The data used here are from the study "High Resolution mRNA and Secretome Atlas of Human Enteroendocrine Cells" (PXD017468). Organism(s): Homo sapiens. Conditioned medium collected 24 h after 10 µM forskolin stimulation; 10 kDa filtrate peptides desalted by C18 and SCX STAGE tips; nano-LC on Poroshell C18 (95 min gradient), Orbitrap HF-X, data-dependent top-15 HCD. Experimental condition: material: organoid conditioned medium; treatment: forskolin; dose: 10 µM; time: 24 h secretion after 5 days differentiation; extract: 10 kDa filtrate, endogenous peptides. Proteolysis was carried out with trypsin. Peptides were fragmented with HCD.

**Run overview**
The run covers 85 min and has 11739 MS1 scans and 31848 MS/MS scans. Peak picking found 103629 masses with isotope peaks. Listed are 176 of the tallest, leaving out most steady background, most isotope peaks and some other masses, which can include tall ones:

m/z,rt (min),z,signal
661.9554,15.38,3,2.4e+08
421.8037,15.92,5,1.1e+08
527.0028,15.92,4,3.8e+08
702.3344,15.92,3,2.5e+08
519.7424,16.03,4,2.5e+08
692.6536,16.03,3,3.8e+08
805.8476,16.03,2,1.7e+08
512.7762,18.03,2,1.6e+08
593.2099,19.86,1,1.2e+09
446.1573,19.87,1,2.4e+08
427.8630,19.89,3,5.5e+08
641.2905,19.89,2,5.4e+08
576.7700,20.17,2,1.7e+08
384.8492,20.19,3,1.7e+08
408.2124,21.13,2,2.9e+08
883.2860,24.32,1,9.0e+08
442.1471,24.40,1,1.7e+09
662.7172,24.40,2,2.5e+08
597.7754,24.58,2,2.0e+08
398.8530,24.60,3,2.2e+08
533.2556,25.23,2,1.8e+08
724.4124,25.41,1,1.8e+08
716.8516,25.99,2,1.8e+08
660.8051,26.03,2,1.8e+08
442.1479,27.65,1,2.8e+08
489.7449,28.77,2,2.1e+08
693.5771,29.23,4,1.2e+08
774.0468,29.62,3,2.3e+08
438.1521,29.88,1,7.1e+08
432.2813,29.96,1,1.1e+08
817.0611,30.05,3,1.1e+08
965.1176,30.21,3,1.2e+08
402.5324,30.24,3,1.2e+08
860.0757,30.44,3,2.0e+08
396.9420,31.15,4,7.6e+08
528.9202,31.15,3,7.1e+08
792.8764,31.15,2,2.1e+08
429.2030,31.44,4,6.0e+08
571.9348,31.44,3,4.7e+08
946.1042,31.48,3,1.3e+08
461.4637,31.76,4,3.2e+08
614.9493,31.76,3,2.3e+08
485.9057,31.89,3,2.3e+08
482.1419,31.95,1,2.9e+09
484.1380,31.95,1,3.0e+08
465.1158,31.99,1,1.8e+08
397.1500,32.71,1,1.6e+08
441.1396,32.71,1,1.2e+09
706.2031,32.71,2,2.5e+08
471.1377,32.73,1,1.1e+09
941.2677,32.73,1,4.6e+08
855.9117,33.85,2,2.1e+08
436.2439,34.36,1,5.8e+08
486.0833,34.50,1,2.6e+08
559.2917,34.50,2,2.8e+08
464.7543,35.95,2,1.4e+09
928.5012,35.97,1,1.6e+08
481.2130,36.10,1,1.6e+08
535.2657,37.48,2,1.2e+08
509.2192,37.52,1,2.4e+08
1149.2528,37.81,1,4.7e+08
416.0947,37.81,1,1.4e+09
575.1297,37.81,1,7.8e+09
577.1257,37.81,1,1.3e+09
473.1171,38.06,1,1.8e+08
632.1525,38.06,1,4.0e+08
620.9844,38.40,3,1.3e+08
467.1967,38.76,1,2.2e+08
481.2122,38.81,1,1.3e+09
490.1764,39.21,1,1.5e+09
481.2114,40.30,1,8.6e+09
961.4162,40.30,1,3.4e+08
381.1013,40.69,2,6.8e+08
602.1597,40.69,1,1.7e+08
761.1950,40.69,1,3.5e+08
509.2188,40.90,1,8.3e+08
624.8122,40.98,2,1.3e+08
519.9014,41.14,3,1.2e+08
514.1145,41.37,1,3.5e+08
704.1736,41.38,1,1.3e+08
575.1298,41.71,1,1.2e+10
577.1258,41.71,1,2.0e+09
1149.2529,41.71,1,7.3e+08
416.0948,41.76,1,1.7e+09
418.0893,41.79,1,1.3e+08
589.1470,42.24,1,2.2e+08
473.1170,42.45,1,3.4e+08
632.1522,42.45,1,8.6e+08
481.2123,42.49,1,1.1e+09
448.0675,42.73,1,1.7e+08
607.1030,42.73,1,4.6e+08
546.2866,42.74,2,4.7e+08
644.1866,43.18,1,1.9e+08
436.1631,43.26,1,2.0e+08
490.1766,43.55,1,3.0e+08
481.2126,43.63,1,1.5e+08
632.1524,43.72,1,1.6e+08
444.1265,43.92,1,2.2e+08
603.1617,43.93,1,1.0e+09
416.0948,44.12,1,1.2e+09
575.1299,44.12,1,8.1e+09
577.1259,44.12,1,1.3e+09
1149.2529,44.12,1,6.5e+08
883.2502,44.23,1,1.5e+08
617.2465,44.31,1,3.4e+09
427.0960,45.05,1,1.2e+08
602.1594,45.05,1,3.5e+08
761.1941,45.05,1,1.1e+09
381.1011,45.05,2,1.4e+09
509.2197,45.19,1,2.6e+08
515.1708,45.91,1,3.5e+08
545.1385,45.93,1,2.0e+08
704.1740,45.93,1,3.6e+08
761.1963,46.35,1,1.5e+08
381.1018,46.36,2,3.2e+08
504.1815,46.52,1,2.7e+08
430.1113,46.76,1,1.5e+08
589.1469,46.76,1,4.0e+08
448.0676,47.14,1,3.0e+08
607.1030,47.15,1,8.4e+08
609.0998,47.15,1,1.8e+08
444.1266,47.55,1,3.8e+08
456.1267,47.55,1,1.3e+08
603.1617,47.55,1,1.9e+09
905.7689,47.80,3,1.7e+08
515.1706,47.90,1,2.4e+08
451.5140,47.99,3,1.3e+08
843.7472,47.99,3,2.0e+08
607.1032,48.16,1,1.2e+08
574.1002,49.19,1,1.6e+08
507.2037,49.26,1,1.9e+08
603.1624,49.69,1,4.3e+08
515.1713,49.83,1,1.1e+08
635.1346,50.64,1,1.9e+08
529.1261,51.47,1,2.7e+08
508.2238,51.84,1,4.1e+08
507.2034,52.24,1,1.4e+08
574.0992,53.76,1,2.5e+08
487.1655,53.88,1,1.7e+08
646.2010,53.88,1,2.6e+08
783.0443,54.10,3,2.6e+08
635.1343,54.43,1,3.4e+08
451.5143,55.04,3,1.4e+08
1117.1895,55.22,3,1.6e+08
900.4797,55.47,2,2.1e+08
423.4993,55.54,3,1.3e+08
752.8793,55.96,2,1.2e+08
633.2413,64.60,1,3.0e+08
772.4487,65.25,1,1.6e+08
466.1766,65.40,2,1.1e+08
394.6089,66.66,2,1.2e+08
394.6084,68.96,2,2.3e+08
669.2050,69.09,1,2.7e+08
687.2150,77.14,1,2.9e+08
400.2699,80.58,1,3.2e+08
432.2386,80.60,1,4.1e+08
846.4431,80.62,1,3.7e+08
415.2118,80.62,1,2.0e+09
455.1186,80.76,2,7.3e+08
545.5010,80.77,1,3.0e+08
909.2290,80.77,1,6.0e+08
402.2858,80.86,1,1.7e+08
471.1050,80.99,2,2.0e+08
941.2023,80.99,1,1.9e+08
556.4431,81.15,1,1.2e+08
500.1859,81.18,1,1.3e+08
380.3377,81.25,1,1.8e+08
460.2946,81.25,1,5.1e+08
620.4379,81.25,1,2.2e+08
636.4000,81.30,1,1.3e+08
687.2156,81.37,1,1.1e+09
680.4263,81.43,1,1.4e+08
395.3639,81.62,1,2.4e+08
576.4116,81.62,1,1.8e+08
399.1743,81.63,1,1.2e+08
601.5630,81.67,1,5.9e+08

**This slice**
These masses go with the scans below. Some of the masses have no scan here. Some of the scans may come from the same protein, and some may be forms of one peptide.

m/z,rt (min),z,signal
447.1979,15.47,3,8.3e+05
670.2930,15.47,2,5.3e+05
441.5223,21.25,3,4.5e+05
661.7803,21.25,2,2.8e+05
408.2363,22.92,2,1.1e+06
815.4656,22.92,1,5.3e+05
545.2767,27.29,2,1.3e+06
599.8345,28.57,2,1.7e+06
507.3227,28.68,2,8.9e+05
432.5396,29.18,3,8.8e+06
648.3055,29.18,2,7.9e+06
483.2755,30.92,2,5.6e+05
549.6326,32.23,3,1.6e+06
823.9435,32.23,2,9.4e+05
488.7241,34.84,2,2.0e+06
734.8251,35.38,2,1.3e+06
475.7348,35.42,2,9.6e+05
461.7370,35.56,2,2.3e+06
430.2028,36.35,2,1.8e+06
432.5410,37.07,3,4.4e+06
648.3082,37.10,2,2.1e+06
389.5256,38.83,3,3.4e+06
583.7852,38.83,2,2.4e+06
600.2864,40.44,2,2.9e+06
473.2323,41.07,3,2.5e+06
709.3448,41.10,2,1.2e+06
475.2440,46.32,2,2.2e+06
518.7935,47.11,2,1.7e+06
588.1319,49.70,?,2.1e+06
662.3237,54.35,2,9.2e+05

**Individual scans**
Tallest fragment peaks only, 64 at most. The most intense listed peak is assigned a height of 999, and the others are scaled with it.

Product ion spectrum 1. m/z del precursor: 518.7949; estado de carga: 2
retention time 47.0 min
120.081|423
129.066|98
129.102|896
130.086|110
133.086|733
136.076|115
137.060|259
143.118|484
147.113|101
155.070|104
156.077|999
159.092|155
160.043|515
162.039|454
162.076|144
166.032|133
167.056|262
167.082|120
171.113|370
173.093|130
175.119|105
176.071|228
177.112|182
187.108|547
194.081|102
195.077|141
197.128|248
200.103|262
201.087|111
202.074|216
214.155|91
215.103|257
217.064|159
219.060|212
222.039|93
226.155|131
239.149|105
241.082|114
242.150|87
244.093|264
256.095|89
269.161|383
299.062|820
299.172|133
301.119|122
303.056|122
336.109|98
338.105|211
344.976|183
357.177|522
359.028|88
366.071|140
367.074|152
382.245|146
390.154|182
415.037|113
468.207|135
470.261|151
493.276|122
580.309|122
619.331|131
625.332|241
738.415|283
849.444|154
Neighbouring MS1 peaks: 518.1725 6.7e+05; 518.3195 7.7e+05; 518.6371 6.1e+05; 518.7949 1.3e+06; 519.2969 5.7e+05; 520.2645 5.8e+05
Leading candidate: VAQLDQLLH (99%)
From: Secretogranin-1 (CHGB, P05060)
Annotation: y1+ at 156.077, y2+ at 269.161, y3+ at 382.245, y5+ at 625.332, y6+ at 738.415, b2+ at 171.113, b3+ at 299.172, y4-NH3+ at 493.276, y7-NH3+ at 849.444, a2+ at 143.118, internal QLD at 357.177, internal LDQL at 470.261

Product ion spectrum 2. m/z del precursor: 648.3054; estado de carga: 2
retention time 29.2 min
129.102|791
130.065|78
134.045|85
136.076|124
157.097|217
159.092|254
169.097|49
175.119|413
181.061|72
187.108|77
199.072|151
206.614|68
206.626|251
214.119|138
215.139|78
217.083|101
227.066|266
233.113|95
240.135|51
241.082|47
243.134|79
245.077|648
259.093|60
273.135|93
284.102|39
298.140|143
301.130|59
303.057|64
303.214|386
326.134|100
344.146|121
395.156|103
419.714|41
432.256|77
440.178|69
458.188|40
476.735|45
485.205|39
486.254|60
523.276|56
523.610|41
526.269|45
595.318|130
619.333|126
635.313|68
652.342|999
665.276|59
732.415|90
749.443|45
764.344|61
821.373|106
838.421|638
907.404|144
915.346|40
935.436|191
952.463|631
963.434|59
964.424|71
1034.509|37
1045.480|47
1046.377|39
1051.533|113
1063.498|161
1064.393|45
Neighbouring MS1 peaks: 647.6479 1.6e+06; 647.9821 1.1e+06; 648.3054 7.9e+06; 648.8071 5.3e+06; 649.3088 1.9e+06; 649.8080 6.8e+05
Leading candidate: EDVNWGYEKR (99%)
From: Secretogranin-1 (CHGB, P05060)
Annotation: y1+ at 175.119, y2+ at 303.214, y3+ at 432.256, y4+ at 595.318, y5+ at 652.342, y6+ at 838.421, y6++ at 419.714, y7+ at 952.463, y7++ at 476.735, y8+ at 1051.533, y8++ at 526.269, b2+ at 245.077, b3+ at 344.146, b4+ at 458.188, y5-NH3+ at 635.313, y7-NH3+ at 935.436, y8-NH3+ at 1034.509, b2-H2O+ at 227.066, b3-H2O+ at 326.134, b4-H2O+ at 440.178, a2+ at 217.083, internal VN at 214.119, internal NW-CO at 273.135, internal NW at 301.130, immonium Y at 136.076, immonium W at 159.092

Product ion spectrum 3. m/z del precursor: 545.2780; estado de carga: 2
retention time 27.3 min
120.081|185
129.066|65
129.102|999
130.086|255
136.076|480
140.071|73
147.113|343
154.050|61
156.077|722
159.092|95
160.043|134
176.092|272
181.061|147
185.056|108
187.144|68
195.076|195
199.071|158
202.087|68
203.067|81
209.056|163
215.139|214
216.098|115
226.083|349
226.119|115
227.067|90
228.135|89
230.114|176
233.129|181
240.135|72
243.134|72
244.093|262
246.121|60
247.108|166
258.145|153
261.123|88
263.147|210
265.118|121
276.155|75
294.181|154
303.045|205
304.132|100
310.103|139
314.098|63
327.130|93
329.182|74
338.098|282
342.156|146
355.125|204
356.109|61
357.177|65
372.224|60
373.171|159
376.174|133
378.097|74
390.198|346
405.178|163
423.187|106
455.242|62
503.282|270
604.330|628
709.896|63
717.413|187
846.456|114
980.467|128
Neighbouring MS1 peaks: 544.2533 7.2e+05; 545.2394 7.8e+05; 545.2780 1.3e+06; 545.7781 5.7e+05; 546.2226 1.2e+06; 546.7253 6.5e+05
Leading candidate: ENELTLNEK (99%)
From: Secretogranin-1 (CHGB, P05060)
Annotation: y1+ at 147.113, y2+ at 276.155, y3+ at 390.198, y4+ at 503.282, y5+ at 604.330, y6+ at 717.413, y7+ at 846.456, b2+ at 244.093, y1-H2O+ at 129.102, y1-NH3+ at 130.086, y2-H2O+ at 258.145, y3-NH3+ at 373.171, b2-H2O+ at 226.083, b2-NH3+ at 227.067, b3-H2O+ at 355.125, b3-NH3+ at 356.109, a2+ at 216.098, internal TLN at 329.182, internal NEL at 357.177

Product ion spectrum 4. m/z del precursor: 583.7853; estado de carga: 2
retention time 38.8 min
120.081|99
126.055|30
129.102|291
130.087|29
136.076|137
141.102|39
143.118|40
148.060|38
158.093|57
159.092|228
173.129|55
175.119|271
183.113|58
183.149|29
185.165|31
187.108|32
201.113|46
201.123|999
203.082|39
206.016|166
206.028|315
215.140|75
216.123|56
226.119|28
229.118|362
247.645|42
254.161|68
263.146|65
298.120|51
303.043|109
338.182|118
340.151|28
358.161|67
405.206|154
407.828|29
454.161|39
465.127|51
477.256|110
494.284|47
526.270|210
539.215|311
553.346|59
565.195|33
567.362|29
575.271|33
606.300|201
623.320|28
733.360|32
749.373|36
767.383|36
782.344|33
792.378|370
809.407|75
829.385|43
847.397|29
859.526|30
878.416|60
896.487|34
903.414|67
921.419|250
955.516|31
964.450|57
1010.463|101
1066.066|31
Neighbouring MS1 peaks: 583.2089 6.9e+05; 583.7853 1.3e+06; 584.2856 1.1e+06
Leading candidate: DLEWERYR (99%)
From: Secretogranin-1 (CHGB, P05060)
Annotation: y1+ at 175.119, y2+ at 338.182, y3+ at 494.284, y5+ at 809.407, y5++ at 405.206, y7++ at 526.270, b2+ at 229.118, b3+ at 358.161, b6+ at 829.385, y1-NH3+ at 158.093, y3-NH3+ at 477.256, y4-NH3+ at 606.300, y5-NH3+ at 792.378, y6-NH3+ at 921.419, b3-H2O+ at 340.151, a2+ at 201.123, parent-NH3++ at 575.271, immonium Y at 136.076, immonium W at 159.092

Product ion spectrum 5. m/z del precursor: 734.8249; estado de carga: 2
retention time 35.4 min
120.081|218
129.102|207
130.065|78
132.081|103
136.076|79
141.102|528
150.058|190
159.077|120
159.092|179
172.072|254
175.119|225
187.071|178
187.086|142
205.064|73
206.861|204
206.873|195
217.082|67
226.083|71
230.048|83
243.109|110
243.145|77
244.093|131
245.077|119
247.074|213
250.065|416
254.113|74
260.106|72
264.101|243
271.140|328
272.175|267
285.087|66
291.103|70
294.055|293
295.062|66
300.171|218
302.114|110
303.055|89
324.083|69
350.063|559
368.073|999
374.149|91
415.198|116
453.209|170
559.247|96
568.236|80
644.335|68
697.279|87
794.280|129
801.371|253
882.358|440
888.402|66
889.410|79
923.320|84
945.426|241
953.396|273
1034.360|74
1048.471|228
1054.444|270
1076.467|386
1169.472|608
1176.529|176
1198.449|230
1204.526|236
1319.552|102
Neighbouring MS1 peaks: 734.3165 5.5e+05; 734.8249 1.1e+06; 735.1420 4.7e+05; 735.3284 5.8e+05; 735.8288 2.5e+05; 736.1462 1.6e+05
Leading candidate: LWDTAGQEDYDR (99%)
From: Transforming protein RhoA (RHOA, P61586) (or a close relative)
Annotation: y1+ at 175.119, y3+ at 453.209, y4+ at 568.236, y5+ at 697.279, y7+ at 882.358, y8+ at 953.396, y9+ at 1054.444, y10+ at 1169.472, b2+ at 300.171, b3+ at 415.198, a2+ at 272.175, immonium Y at 136.076, immonium W at 159.092

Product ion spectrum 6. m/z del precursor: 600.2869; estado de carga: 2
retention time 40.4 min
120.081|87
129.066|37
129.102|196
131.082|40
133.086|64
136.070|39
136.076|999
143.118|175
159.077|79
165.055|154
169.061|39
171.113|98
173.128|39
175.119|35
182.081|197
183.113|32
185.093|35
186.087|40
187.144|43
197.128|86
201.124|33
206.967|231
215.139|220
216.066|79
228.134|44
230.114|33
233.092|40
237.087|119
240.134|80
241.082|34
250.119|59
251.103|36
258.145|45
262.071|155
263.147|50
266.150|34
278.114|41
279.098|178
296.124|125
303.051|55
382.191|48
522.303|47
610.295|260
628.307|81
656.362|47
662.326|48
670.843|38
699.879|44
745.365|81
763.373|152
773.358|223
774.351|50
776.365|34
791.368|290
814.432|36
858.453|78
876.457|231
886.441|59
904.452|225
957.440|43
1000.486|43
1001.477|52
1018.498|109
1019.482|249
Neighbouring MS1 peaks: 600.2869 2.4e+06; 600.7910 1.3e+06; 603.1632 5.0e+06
Leading candidate: ELDRNYLNY (90%)
From: Secretogranin-1 (CHGB, P05060)
Annotation: y1+ at 182.081, y2+ at 296.124, y7+ at 957.440, b5+ at 628.307, b6+ at 791.368, b7+ at 904.452, b8+ at 1018.498, y2-H2O+ at 278.114, y2-NH3+ at 279.098, b5-H2O+ at 610.295, b6-H2O+ at 773.358, b7-H2O+ at 886.441, b8-H2O+ at 1000.486, b8-NH3+ at 1001.477, a2+ at 215.139, a6+ at 763.373, a7+ at 876.457, internal LN at 228.134, immonium Y at 136.076

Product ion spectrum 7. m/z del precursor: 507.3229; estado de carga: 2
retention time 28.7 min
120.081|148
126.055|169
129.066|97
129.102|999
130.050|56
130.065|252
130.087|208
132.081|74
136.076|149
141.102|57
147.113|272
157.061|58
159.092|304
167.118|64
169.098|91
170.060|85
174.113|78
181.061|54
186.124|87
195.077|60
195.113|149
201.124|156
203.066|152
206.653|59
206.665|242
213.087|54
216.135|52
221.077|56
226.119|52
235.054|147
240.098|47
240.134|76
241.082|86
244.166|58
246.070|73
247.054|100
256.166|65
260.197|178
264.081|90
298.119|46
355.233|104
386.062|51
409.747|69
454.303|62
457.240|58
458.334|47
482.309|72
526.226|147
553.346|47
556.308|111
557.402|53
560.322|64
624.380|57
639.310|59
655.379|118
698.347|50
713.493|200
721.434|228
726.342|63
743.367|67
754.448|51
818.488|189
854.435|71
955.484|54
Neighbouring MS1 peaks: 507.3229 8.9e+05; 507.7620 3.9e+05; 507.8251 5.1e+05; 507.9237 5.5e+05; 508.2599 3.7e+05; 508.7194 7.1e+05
Leading candidate: DGKGVVVVIK (99%)
From: Large ribosomal subunit protein eL28 (RPL28, P46779)
Annotation: y1+ at 147.113, y2+ at 260.197, y4+ at 458.334, y5+ at 557.402, y7+ at 713.493, b5+ at 457.240, b6+ at 556.308, b7+ at 655.379, b8+ at 754.448, y1-H2O+ at 129.102, y1-NH3+ at 130.087

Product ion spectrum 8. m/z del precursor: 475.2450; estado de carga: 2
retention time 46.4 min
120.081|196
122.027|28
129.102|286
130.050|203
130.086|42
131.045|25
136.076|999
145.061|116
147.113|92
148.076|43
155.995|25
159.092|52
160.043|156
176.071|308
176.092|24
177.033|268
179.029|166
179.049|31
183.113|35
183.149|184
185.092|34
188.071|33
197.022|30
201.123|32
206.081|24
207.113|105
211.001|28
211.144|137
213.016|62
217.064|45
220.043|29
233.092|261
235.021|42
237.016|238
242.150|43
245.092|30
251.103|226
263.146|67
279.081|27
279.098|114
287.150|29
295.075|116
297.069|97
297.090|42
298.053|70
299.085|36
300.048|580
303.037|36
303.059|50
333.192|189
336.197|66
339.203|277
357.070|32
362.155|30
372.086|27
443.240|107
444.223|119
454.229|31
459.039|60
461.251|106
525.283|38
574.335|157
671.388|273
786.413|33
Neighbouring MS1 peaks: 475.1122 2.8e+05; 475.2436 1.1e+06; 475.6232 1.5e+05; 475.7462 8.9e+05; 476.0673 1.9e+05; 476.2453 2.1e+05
Leading candidate: YDPLQWK (99%)
From: Secretogranin-1 (CHGB, P05060)
Annotation: y1+ at 147.113, y2+ at 333.192, y3+ at 461.251, y4+ at 574.335, y5+ at 671.388, y5++ at 336.197, y6+ at 786.413, b2+ at 279.098, y1-H2O+ at 129.102, y1-NH3+ at 130.086, y3-H2O+ at 443.240, y3-NH3+ at 444.223, a2+ at 251.103, internal PLQ at 339.203, internal DPLQ at 454.229, internal PLQW at 525.283, immonium Y at 136.076, immonium W at 159.092

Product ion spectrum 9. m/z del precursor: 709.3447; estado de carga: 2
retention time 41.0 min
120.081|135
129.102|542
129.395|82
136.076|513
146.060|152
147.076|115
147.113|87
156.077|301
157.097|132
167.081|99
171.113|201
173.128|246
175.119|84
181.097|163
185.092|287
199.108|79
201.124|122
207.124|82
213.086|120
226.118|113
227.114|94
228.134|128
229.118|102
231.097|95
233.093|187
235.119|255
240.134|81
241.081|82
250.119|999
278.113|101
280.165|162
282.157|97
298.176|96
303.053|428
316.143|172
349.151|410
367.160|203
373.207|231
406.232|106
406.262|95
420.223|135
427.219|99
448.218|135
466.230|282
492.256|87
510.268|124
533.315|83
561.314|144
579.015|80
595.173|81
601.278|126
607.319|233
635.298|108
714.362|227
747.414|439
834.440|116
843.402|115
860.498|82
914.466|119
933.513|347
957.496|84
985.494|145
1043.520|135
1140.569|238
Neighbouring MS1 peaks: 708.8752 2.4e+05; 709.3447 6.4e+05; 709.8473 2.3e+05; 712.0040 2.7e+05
Leading candidate: NYPSLELDKMAH (90%)
From: Secretogranin-1 (CHGB, P05060)
Annotation: y1+ at 156.077, y2+ at 227.114, y5+ at 601.278, y6+ at 714.362, y7+ at 843.402, y9+ at 1043.520, y10+ at 1140.569, b2+ at 278.113, a2+ at 250.119, internal PSL-H2O at 280.165, internal PSL at 298.176, internal PSLE at 427.219, immonium Y at 136.076

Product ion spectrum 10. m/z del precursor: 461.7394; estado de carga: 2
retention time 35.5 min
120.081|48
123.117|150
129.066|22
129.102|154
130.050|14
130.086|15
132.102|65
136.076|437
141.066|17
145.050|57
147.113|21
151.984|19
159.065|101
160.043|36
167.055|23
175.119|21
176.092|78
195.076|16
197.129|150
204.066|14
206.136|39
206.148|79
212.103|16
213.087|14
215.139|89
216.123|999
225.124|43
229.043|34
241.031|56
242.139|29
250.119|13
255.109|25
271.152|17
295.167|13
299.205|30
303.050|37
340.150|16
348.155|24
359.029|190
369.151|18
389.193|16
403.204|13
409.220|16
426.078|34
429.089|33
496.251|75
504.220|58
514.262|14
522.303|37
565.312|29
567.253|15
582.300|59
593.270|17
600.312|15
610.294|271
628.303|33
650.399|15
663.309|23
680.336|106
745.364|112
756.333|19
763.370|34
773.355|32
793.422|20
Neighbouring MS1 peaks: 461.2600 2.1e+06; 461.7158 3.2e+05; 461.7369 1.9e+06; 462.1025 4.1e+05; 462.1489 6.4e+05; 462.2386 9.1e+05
Compared with scan 6, the neutral mass is about 277.09 Da lighter. Shared peaks include scan 6's b5+. Moved by the same mass: scan 6's b6+ to 514.262 (b4+ here), y7+ to 680.336 (y5+ here).
Leading candidate: ELDRNYL (90%)
From: Secretogranin-1 (CHGB, P05060)
Annotation: y1+ at 132.102, y2+ at 295.167, y4+ at 565.312, y5+ at 680.336, y6+ at 793.422, b4+ at 514.262, b5+ at 628.303, y5-NH3+ at 663.309, b2-H2O+ at 225.124, b3-H2O+ at 340.150, b4-H2O+ at 496.251, b5-H2O+ at 610.294, b6-H2O+ at 773.355, a2+ at 215.139, a5+ at 600.312, immonium Y at 136.076

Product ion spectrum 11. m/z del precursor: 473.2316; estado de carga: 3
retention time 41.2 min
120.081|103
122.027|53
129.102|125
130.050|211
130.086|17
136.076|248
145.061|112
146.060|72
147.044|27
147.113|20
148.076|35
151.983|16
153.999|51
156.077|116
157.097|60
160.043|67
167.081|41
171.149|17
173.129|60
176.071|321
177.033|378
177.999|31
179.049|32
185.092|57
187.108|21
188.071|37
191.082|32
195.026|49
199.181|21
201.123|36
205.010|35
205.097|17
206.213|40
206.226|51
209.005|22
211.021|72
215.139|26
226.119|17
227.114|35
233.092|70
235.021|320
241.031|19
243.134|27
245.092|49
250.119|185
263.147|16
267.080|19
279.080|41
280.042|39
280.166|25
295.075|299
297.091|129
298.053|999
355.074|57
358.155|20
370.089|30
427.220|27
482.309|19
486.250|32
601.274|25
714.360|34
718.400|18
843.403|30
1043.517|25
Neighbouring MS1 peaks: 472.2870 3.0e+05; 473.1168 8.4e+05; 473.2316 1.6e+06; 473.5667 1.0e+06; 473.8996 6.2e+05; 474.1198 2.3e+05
The same neutral mass as scan 9, at another charge and at about the same time. Shared peaks include that scan's y1+, y2+, y5+, y6+, y7+ and y9+.
Leading candidate: NYPSLELDKMAH (90%)
From: Secretogranin-1 (CHGB, P05060)
Annotation: y1+ at 156.077, y2+ at 227.114, y3+ at 358.155, y4+ at 486.250, y5+ at 601.274, y6+ at 714.360, y7+ at 843.403, y9+ at 1043.517, a2+ at 250.119, immonium Y at 136.076

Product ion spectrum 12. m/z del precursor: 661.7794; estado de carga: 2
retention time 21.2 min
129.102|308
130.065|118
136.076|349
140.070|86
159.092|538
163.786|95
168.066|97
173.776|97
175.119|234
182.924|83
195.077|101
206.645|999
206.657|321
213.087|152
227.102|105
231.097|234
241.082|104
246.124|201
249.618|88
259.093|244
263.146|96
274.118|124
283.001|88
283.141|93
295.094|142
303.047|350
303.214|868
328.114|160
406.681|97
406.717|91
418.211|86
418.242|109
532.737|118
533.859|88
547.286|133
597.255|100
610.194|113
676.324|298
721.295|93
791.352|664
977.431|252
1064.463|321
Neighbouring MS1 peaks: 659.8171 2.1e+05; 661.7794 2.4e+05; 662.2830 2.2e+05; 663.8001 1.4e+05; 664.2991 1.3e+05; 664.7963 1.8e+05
Leading candidate: EESWDEEDKR (99%)
From: Secretogranin-1 (CHGB, P05060)
Annotation: y1+ at 175.119, y2+ at 303.214, y3+ at 418.242, y4+ at 547.286, y5+ at 676.324, y6+ at 791.352, y7+ at 977.431, y8+ at 1064.463, y8++ at 532.737, y9++ at 597.255, b2+ at 259.093, b2-H2O+ at 241.082, b3-H2O+ at 328.114, a2+ at 231.097, internal SW-CO at 246.124, internal SW at 274.118, immonium W at 159.092

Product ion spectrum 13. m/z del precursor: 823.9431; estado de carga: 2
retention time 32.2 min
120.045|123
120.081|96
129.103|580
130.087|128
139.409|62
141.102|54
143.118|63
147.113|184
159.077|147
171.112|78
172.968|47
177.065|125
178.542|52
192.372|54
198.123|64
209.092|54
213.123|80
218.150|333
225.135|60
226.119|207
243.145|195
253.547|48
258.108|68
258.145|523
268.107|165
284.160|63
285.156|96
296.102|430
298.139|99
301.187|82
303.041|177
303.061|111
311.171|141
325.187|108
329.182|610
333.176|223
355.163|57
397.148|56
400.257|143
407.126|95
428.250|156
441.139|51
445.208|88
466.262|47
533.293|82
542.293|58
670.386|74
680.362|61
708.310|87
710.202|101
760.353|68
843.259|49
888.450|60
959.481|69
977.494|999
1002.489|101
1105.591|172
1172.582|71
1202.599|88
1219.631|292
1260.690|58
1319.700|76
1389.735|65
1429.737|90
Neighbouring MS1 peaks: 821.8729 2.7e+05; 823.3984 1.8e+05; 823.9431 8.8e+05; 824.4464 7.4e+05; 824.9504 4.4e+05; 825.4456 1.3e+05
Leading candidate: TGVAVNKPAEFTVDAK (99%)
From: Filamin-A (FLNA, P21333)
Annotation: y1+ at 147.113, y2+ at 218.150, y3+ at 333.176, y5+ at 533.293, y6+ at 680.362, y9+ at 977.494, y10+ at 1105.591, y11+ at 1219.631, y13+ at 1389.735, b2+ at 159.077, b3+ at 258.145, b4+ at 329.182, b5+ at 428.250, b6+ at 542.293, b7+ at 670.386, b14+ at 1429.737, y1-H2O+ at 129.103, y1-NH3+ at 130.087, y9-H2O+ at 959.481, y11-NH3+ at 1202.599, b4-H2O+ at 311.171, a4+ at 301.187, a5+ at 400.257, internal VA-CO at 143.118, internal VA at 171.112, internal NK at 243.145, internal AVN at 285.156, internal PAE at 298.139, internal PAEF at 445.208, immonium F at 120.081

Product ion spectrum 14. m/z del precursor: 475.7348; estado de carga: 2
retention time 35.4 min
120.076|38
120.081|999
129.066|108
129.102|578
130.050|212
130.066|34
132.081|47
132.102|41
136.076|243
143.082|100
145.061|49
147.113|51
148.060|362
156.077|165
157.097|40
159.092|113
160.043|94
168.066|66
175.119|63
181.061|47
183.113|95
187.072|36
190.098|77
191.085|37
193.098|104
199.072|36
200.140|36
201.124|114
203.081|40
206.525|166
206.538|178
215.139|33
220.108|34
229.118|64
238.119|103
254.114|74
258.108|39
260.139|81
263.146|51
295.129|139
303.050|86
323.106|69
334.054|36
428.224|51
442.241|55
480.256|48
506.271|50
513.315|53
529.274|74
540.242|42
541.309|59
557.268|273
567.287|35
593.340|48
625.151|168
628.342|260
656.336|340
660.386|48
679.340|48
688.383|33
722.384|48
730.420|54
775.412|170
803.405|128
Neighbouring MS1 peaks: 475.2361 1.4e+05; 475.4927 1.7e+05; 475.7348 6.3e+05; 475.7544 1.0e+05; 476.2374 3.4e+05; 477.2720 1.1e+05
Leading candidate: DGVREVFE (98%)
From: Transforming protein RhoA (RHOA, P61586)
Annotation: y1+ at 148.060, y2+ at 295.129, y5+ at 679.340, b4+ at 428.224, b5+ at 557.268, b6+ at 656.336, b7+ at 803.405, y1-H2O+ at 130.050, b3-H2O+ at 254.114, b5-NH3+ at 540.242, a2+ at 145.061, a5+ at 529.274, a6+ at 628.342, a7+ at 775.412, internal GVRE at 442.241, immonium F at 120.081

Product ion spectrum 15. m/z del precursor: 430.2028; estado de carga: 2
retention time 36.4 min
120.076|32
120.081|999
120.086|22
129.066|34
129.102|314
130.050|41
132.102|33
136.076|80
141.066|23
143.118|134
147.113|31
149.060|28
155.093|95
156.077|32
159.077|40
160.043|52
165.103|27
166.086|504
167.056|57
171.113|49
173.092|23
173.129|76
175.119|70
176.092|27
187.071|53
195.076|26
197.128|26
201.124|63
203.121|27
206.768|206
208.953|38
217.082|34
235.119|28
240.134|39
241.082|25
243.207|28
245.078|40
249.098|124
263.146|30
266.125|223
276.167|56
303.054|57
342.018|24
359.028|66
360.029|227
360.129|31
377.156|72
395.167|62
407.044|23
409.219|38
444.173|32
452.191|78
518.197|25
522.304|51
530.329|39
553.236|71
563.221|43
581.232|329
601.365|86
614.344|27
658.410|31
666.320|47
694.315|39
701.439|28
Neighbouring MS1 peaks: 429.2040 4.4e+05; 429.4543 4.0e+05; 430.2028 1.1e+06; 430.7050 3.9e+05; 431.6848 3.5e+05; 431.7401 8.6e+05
Leading candidate: HQEGEIF (95%)
From: Large ribosomal subunit protein eL6 (RPL6, Q02878)
Annotation: y1+ at 166.086, b2+ at 266.125, b3+ at 395.167, b4+ at 452.191, b5+ at 581.232, b6+ at 694.315, b2-NH3+ at 249.098, b3-H2O+ at 377.156, b5-H2O+ at 563.221, a5+ at 553.236, a6+ at 666.320, internal EG-CO at 159.077, internal EG at 187.071, internal QEGE at 444.173, immonium F at 120.081

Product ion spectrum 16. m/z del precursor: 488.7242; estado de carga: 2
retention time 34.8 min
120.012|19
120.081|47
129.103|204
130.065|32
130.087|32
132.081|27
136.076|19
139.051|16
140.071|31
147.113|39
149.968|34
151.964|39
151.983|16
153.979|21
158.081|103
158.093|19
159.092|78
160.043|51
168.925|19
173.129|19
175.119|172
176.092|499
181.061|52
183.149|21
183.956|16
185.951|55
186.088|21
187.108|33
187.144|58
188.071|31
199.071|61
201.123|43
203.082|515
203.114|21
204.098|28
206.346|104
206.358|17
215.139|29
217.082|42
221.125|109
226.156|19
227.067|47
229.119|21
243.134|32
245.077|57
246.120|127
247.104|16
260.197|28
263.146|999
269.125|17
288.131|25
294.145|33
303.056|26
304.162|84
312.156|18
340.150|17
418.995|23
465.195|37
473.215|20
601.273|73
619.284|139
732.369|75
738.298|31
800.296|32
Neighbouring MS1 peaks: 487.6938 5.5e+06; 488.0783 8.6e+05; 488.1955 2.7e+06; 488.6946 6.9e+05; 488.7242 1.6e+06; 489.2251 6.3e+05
Leading candidate: EDLEWER (95%)
From: Secretogranin-1 (CHGB, P05060)
Annotation: y1+ at 175.119, y2+ at 304.162, y4+ at 619.284, y5+ at 732.369, b2+ at 245.077, y1-NH3+ at 158.093, y3-NH3+ at 473.215, y4-H2O+ at 601.273, b2-H2O+ at 227.067, b3-H2O+ at 340.150, a2+ at 217.082, immonium W at 159.092

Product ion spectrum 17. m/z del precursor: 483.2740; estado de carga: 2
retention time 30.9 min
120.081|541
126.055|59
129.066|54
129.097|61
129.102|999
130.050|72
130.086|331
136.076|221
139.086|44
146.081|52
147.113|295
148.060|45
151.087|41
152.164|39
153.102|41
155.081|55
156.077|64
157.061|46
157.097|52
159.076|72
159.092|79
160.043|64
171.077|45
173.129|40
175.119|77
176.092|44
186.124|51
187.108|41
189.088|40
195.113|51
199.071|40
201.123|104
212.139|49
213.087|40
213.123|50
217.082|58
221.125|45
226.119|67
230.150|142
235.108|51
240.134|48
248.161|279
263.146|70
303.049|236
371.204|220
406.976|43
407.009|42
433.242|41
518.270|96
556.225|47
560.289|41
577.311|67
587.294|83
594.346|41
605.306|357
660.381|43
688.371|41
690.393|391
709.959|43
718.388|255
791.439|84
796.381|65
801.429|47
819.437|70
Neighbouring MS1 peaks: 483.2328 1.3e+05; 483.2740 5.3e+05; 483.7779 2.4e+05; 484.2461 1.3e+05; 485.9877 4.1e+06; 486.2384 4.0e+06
Leading candidate: KM(ox)IESLTK (85%); else other (15%)
From: RuvB-like 2 (RUVBL2, Q9Y230)
Annotation: y1+ at 147.113, y2+ at 248.161, y5+ at 577.311, y6+ at 690.393, b4+ at 518.270, b5+ at 605.306, b6+ at 718.388, b7+ at 819.437, y1-H2O+ at 129.102, y1-NH3+ at 130.086, y2-H2O+ at 230.150, y5-NH3+ at 560.289, b2-CH4SO+ at 212.139, b5-H2O+ at 587.294, b7-H2O+ at 801.429, a7+ at 791.439

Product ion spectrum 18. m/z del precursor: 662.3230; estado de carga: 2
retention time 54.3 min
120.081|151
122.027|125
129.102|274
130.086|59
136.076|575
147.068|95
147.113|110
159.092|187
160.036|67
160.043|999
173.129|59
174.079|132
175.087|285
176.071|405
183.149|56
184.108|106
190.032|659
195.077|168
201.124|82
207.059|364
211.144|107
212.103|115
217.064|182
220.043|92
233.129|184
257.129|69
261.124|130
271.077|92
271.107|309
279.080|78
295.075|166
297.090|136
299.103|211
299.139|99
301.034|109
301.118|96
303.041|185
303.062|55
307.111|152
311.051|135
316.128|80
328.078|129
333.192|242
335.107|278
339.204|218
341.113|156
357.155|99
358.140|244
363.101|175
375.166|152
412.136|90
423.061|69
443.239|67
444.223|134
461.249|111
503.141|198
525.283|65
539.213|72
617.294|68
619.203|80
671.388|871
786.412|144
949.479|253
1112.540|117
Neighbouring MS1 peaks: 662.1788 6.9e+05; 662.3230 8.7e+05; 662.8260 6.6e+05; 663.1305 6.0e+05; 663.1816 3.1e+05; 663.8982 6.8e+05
Relative to scan 8, this peptide measures about 374.16 Da heavier. Recurring here: that scan's y1+, y2+, y3+, y5+ and y6+.
Leading candidate: NPYYDPLQWK (99%)
From: Secretogranin-1 (CHGB, P05060)
Annotation: y1+ at 147.113, y2+ at 333.192, y3+ at 461.249, y5+ at 671.388, y6+ at 786.412, y7+ at 949.479, y8+ at 1112.540, b2+ at 212.103, b3+ at 375.166, y1-H2O+ at 129.102, y1-NH3+ at 130.086, y3-H2O+ at 443.239, y3-NH3+ at 444.223, b2-NH3+ at 195.077, b3-H2O+ at 357.155, b3-NH3+ at 358.140, a2+ at 184.108, internal PLQ at 339.204, internal PLQW at 525.283, internal PYYD at 539.213, immonium Y at 136.076, immonium W at 159.092

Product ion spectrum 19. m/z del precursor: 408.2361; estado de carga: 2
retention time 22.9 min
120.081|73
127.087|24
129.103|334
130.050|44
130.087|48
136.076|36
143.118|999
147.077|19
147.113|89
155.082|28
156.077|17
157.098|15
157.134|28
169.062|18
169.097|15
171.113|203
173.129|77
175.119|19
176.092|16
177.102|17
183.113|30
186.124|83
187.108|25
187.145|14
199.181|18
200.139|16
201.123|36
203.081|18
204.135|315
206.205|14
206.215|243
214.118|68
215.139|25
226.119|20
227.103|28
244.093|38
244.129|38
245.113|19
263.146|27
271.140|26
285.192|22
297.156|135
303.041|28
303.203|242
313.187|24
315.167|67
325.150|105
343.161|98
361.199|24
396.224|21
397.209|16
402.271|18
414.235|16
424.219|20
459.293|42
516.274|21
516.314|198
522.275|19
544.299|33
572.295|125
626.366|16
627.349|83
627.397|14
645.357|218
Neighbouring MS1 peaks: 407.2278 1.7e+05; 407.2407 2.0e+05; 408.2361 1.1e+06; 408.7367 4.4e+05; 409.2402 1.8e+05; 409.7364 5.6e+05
Leading candidate: GLEGGVVGK (99%)
From: Filamin-A (FLNA, P21333)
Annotation: y1+ at 147.113, y2+ at 204.135, y3+ at 303.203, y4+ at 402.271, y5+ at 459.293, y6+ at 516.314, y7+ at 645.357, b2+ at 171.113, y1-H2O+ at 129.103, y1-NH3+ at 130.087, y2-H2O+ at 186.124, y2-NH3+ at 187.108, y3-H2O+ at 285.192, y7-H2O+ at 627.349, a2+ at 143.118, internal GV at 157.098, internal GGV at 214.118, internal EGG at 244.093, internal GGVV at 313.187, internal EGGV at 343.161

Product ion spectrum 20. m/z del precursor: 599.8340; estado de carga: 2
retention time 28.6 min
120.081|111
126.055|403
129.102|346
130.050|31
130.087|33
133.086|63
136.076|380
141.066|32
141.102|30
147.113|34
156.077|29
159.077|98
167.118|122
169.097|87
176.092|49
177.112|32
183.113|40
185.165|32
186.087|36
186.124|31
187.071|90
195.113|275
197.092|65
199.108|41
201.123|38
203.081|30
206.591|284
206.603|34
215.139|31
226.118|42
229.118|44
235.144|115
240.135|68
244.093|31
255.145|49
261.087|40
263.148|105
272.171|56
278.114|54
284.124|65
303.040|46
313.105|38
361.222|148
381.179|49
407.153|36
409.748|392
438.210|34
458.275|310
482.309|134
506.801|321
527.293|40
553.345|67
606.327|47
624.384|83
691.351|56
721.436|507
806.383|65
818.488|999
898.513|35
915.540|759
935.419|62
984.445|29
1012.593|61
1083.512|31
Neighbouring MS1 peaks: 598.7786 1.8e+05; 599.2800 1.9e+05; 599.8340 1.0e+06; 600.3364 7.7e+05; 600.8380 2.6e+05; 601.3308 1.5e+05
Leading candidate: DAPPPPAAPLPR (99%)
From: Sortilin (SORT1, Q99523)
Annotation: y2+ at 272.171, y4+ at 482.309, y5+ at 553.345, y6+ at 624.384, y7+ at 721.436, y7++ at 361.222, y8+ at 818.488, y8++ at 409.748, y9+ at 915.540, y9++ at 458.275, y10+ at 1012.593, y10++ at 506.801, b2+ at 187.071, b3+ at 284.124, b4+ at 381.179, y2-NH3+ at 255.145, y9-NH3+ at 898.513, a2+ at 159.077, internal AP-CO at 141.102, internal PP-CO at 167.118, internal AP at 169.097, internal PP at 195.113, internal PAA at 240.135

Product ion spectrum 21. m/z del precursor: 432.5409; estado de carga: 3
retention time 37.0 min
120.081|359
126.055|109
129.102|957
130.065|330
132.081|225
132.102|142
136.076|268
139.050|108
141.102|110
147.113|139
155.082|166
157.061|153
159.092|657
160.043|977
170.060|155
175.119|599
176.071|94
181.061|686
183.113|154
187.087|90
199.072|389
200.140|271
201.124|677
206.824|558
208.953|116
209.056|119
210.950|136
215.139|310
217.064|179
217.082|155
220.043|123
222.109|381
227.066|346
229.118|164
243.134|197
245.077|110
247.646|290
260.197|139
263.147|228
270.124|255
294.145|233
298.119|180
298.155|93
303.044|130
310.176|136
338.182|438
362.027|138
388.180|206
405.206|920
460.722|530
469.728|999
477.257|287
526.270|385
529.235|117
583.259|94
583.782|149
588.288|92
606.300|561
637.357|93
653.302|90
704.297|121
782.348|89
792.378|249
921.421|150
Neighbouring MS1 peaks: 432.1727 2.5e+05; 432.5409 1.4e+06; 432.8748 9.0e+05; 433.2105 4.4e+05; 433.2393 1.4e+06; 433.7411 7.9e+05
Relative to scan 4, the neutral mass is about 129.04 Da heavier. Shared peaks include that scan's y1+, y2+, y5++ and y7++.
Leading candidate: EDLEWERYR (99%)
From: Secretogranin-1 (CHGB, P05060)
Annotation: y1+ at 175.119, y2+ at 338.182, y3++ at 247.646, y5++ at 405.206, y6++ at 469.728, y7++ at 526.270, y8++ at 583.782, b2+ at 245.077, y3-NH3+ at 477.257, y4-NH3+ at 606.300, y5-NH3+ at 792.378, y6-NH3+ at 921.421, y6-H2O++ at 460.722, b2-H2O+ at 227.066, a2+ at 217.082, immonium Y at 136.076, immonium W at 159.092

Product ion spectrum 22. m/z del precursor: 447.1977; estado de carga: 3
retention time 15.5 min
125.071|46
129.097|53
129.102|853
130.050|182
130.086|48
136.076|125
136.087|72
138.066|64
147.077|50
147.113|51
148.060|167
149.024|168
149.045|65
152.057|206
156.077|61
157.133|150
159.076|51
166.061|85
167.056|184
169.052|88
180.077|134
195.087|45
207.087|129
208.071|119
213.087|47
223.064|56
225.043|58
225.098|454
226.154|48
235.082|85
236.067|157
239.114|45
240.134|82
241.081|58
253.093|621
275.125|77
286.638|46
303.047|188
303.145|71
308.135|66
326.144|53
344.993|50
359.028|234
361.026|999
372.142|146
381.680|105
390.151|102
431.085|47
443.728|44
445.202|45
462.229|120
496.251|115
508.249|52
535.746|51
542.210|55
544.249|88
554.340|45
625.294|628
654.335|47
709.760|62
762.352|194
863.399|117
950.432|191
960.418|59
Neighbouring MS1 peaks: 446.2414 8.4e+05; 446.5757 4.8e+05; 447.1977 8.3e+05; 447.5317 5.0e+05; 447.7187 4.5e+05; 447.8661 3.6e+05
Leading candidate: DHHSTHYRASE (99%)
From: Secretogranin-1 (CHGB, P05060)
Annotation: y1+ at 148.060, y4+ at 462.229, y5+ at 625.294, y6+ at 762.352, y6++ at 381.680, y7+ at 863.399, y8+ at 950.432, y9++ at 544.249, b2+ at 253.093, b3+ at 390.151, y1-H2O+ at 130.050, y4-NH3+ at 445.202, b2-H2O+ at 235.082, b3-H2O+ at 372.142, a2+ at 225.098, internal HST-H2O at 308.135, internal HST at 326.144, immonium Y at 136.076

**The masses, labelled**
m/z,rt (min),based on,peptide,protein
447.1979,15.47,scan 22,DHHSTHYRASE,CHGB
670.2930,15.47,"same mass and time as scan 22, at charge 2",DHHSTHYRASE,CHGB
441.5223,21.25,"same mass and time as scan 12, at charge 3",EESWDEEDKR,CHGB
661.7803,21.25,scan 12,EESWDEEDKR,CHGB
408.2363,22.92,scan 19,GLEGGVVGK,FLNA
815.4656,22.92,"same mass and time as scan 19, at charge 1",GLEGGVVGK,FLNA
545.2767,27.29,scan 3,ENELTLNEK,CHGB
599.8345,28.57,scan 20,DAPPPPAAPLPR,SORT1
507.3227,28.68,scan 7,DGKGVVVVIK,RPL28
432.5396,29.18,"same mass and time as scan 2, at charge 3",EDVNWGYEKR,CHGB
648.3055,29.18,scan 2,EDVNWGYEKR,CHGB
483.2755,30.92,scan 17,KM(ox)IESLTK,RUVBL2
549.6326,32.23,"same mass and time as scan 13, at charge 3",TGVAVNKPAEFTVDAK,FLNA
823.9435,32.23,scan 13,TGVAVNKPAEFTVDAK,FLNA
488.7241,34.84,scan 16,EDLEWER,CHGB
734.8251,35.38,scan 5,LWDTAGQEDYDR,RHOA (or a close relative)
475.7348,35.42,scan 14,DGVREVFE,RHOA
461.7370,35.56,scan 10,ELDRNYL,CHGB
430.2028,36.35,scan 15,HQEGEIF,RPL6
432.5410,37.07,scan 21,EDLEWERYR,CHGB
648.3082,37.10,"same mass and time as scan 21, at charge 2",EDLEWERYR,CHGB
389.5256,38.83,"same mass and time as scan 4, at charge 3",DLEWERYR,CHGB
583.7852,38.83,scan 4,DLEWERYR,CHGB
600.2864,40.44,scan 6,ELDRNYLNY,CHGB
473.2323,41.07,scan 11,NYPSLELDKMAH,CHGB
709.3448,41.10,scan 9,NYPSLELDKMAH,CHGB
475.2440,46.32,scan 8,YDPLQWK,CHGB
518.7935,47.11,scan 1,VAQLDQLLH,CHGB
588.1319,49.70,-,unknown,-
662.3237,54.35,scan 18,NPYYDPLQWK,CHGB

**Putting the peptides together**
- Scans 1, 2, 3, 4, 6, 8, 9, 10, 11, 12, 16, 18, 21 and 22: 13 peptides of Secretogranin-1 (CHGB, P05060). These scans cover residues 326-336, 355-363, 378-399, 466-474, 523-532, 552-560, 578-587 and 604-612 of its 677 residues.
- Scans 5 and 14: 2 peptides of Transforming protein RhoA (RHOA, P61586). These scans cover residues 57-68 and 165-172 of its 193 residues. 1 of the peptides could also come from a close relative.
- Scans 13 and 19: 2 peptides of Filamin-A (FLNA, P21333). These scans cover residues 585-593 and 685-700 of its 2647 residues.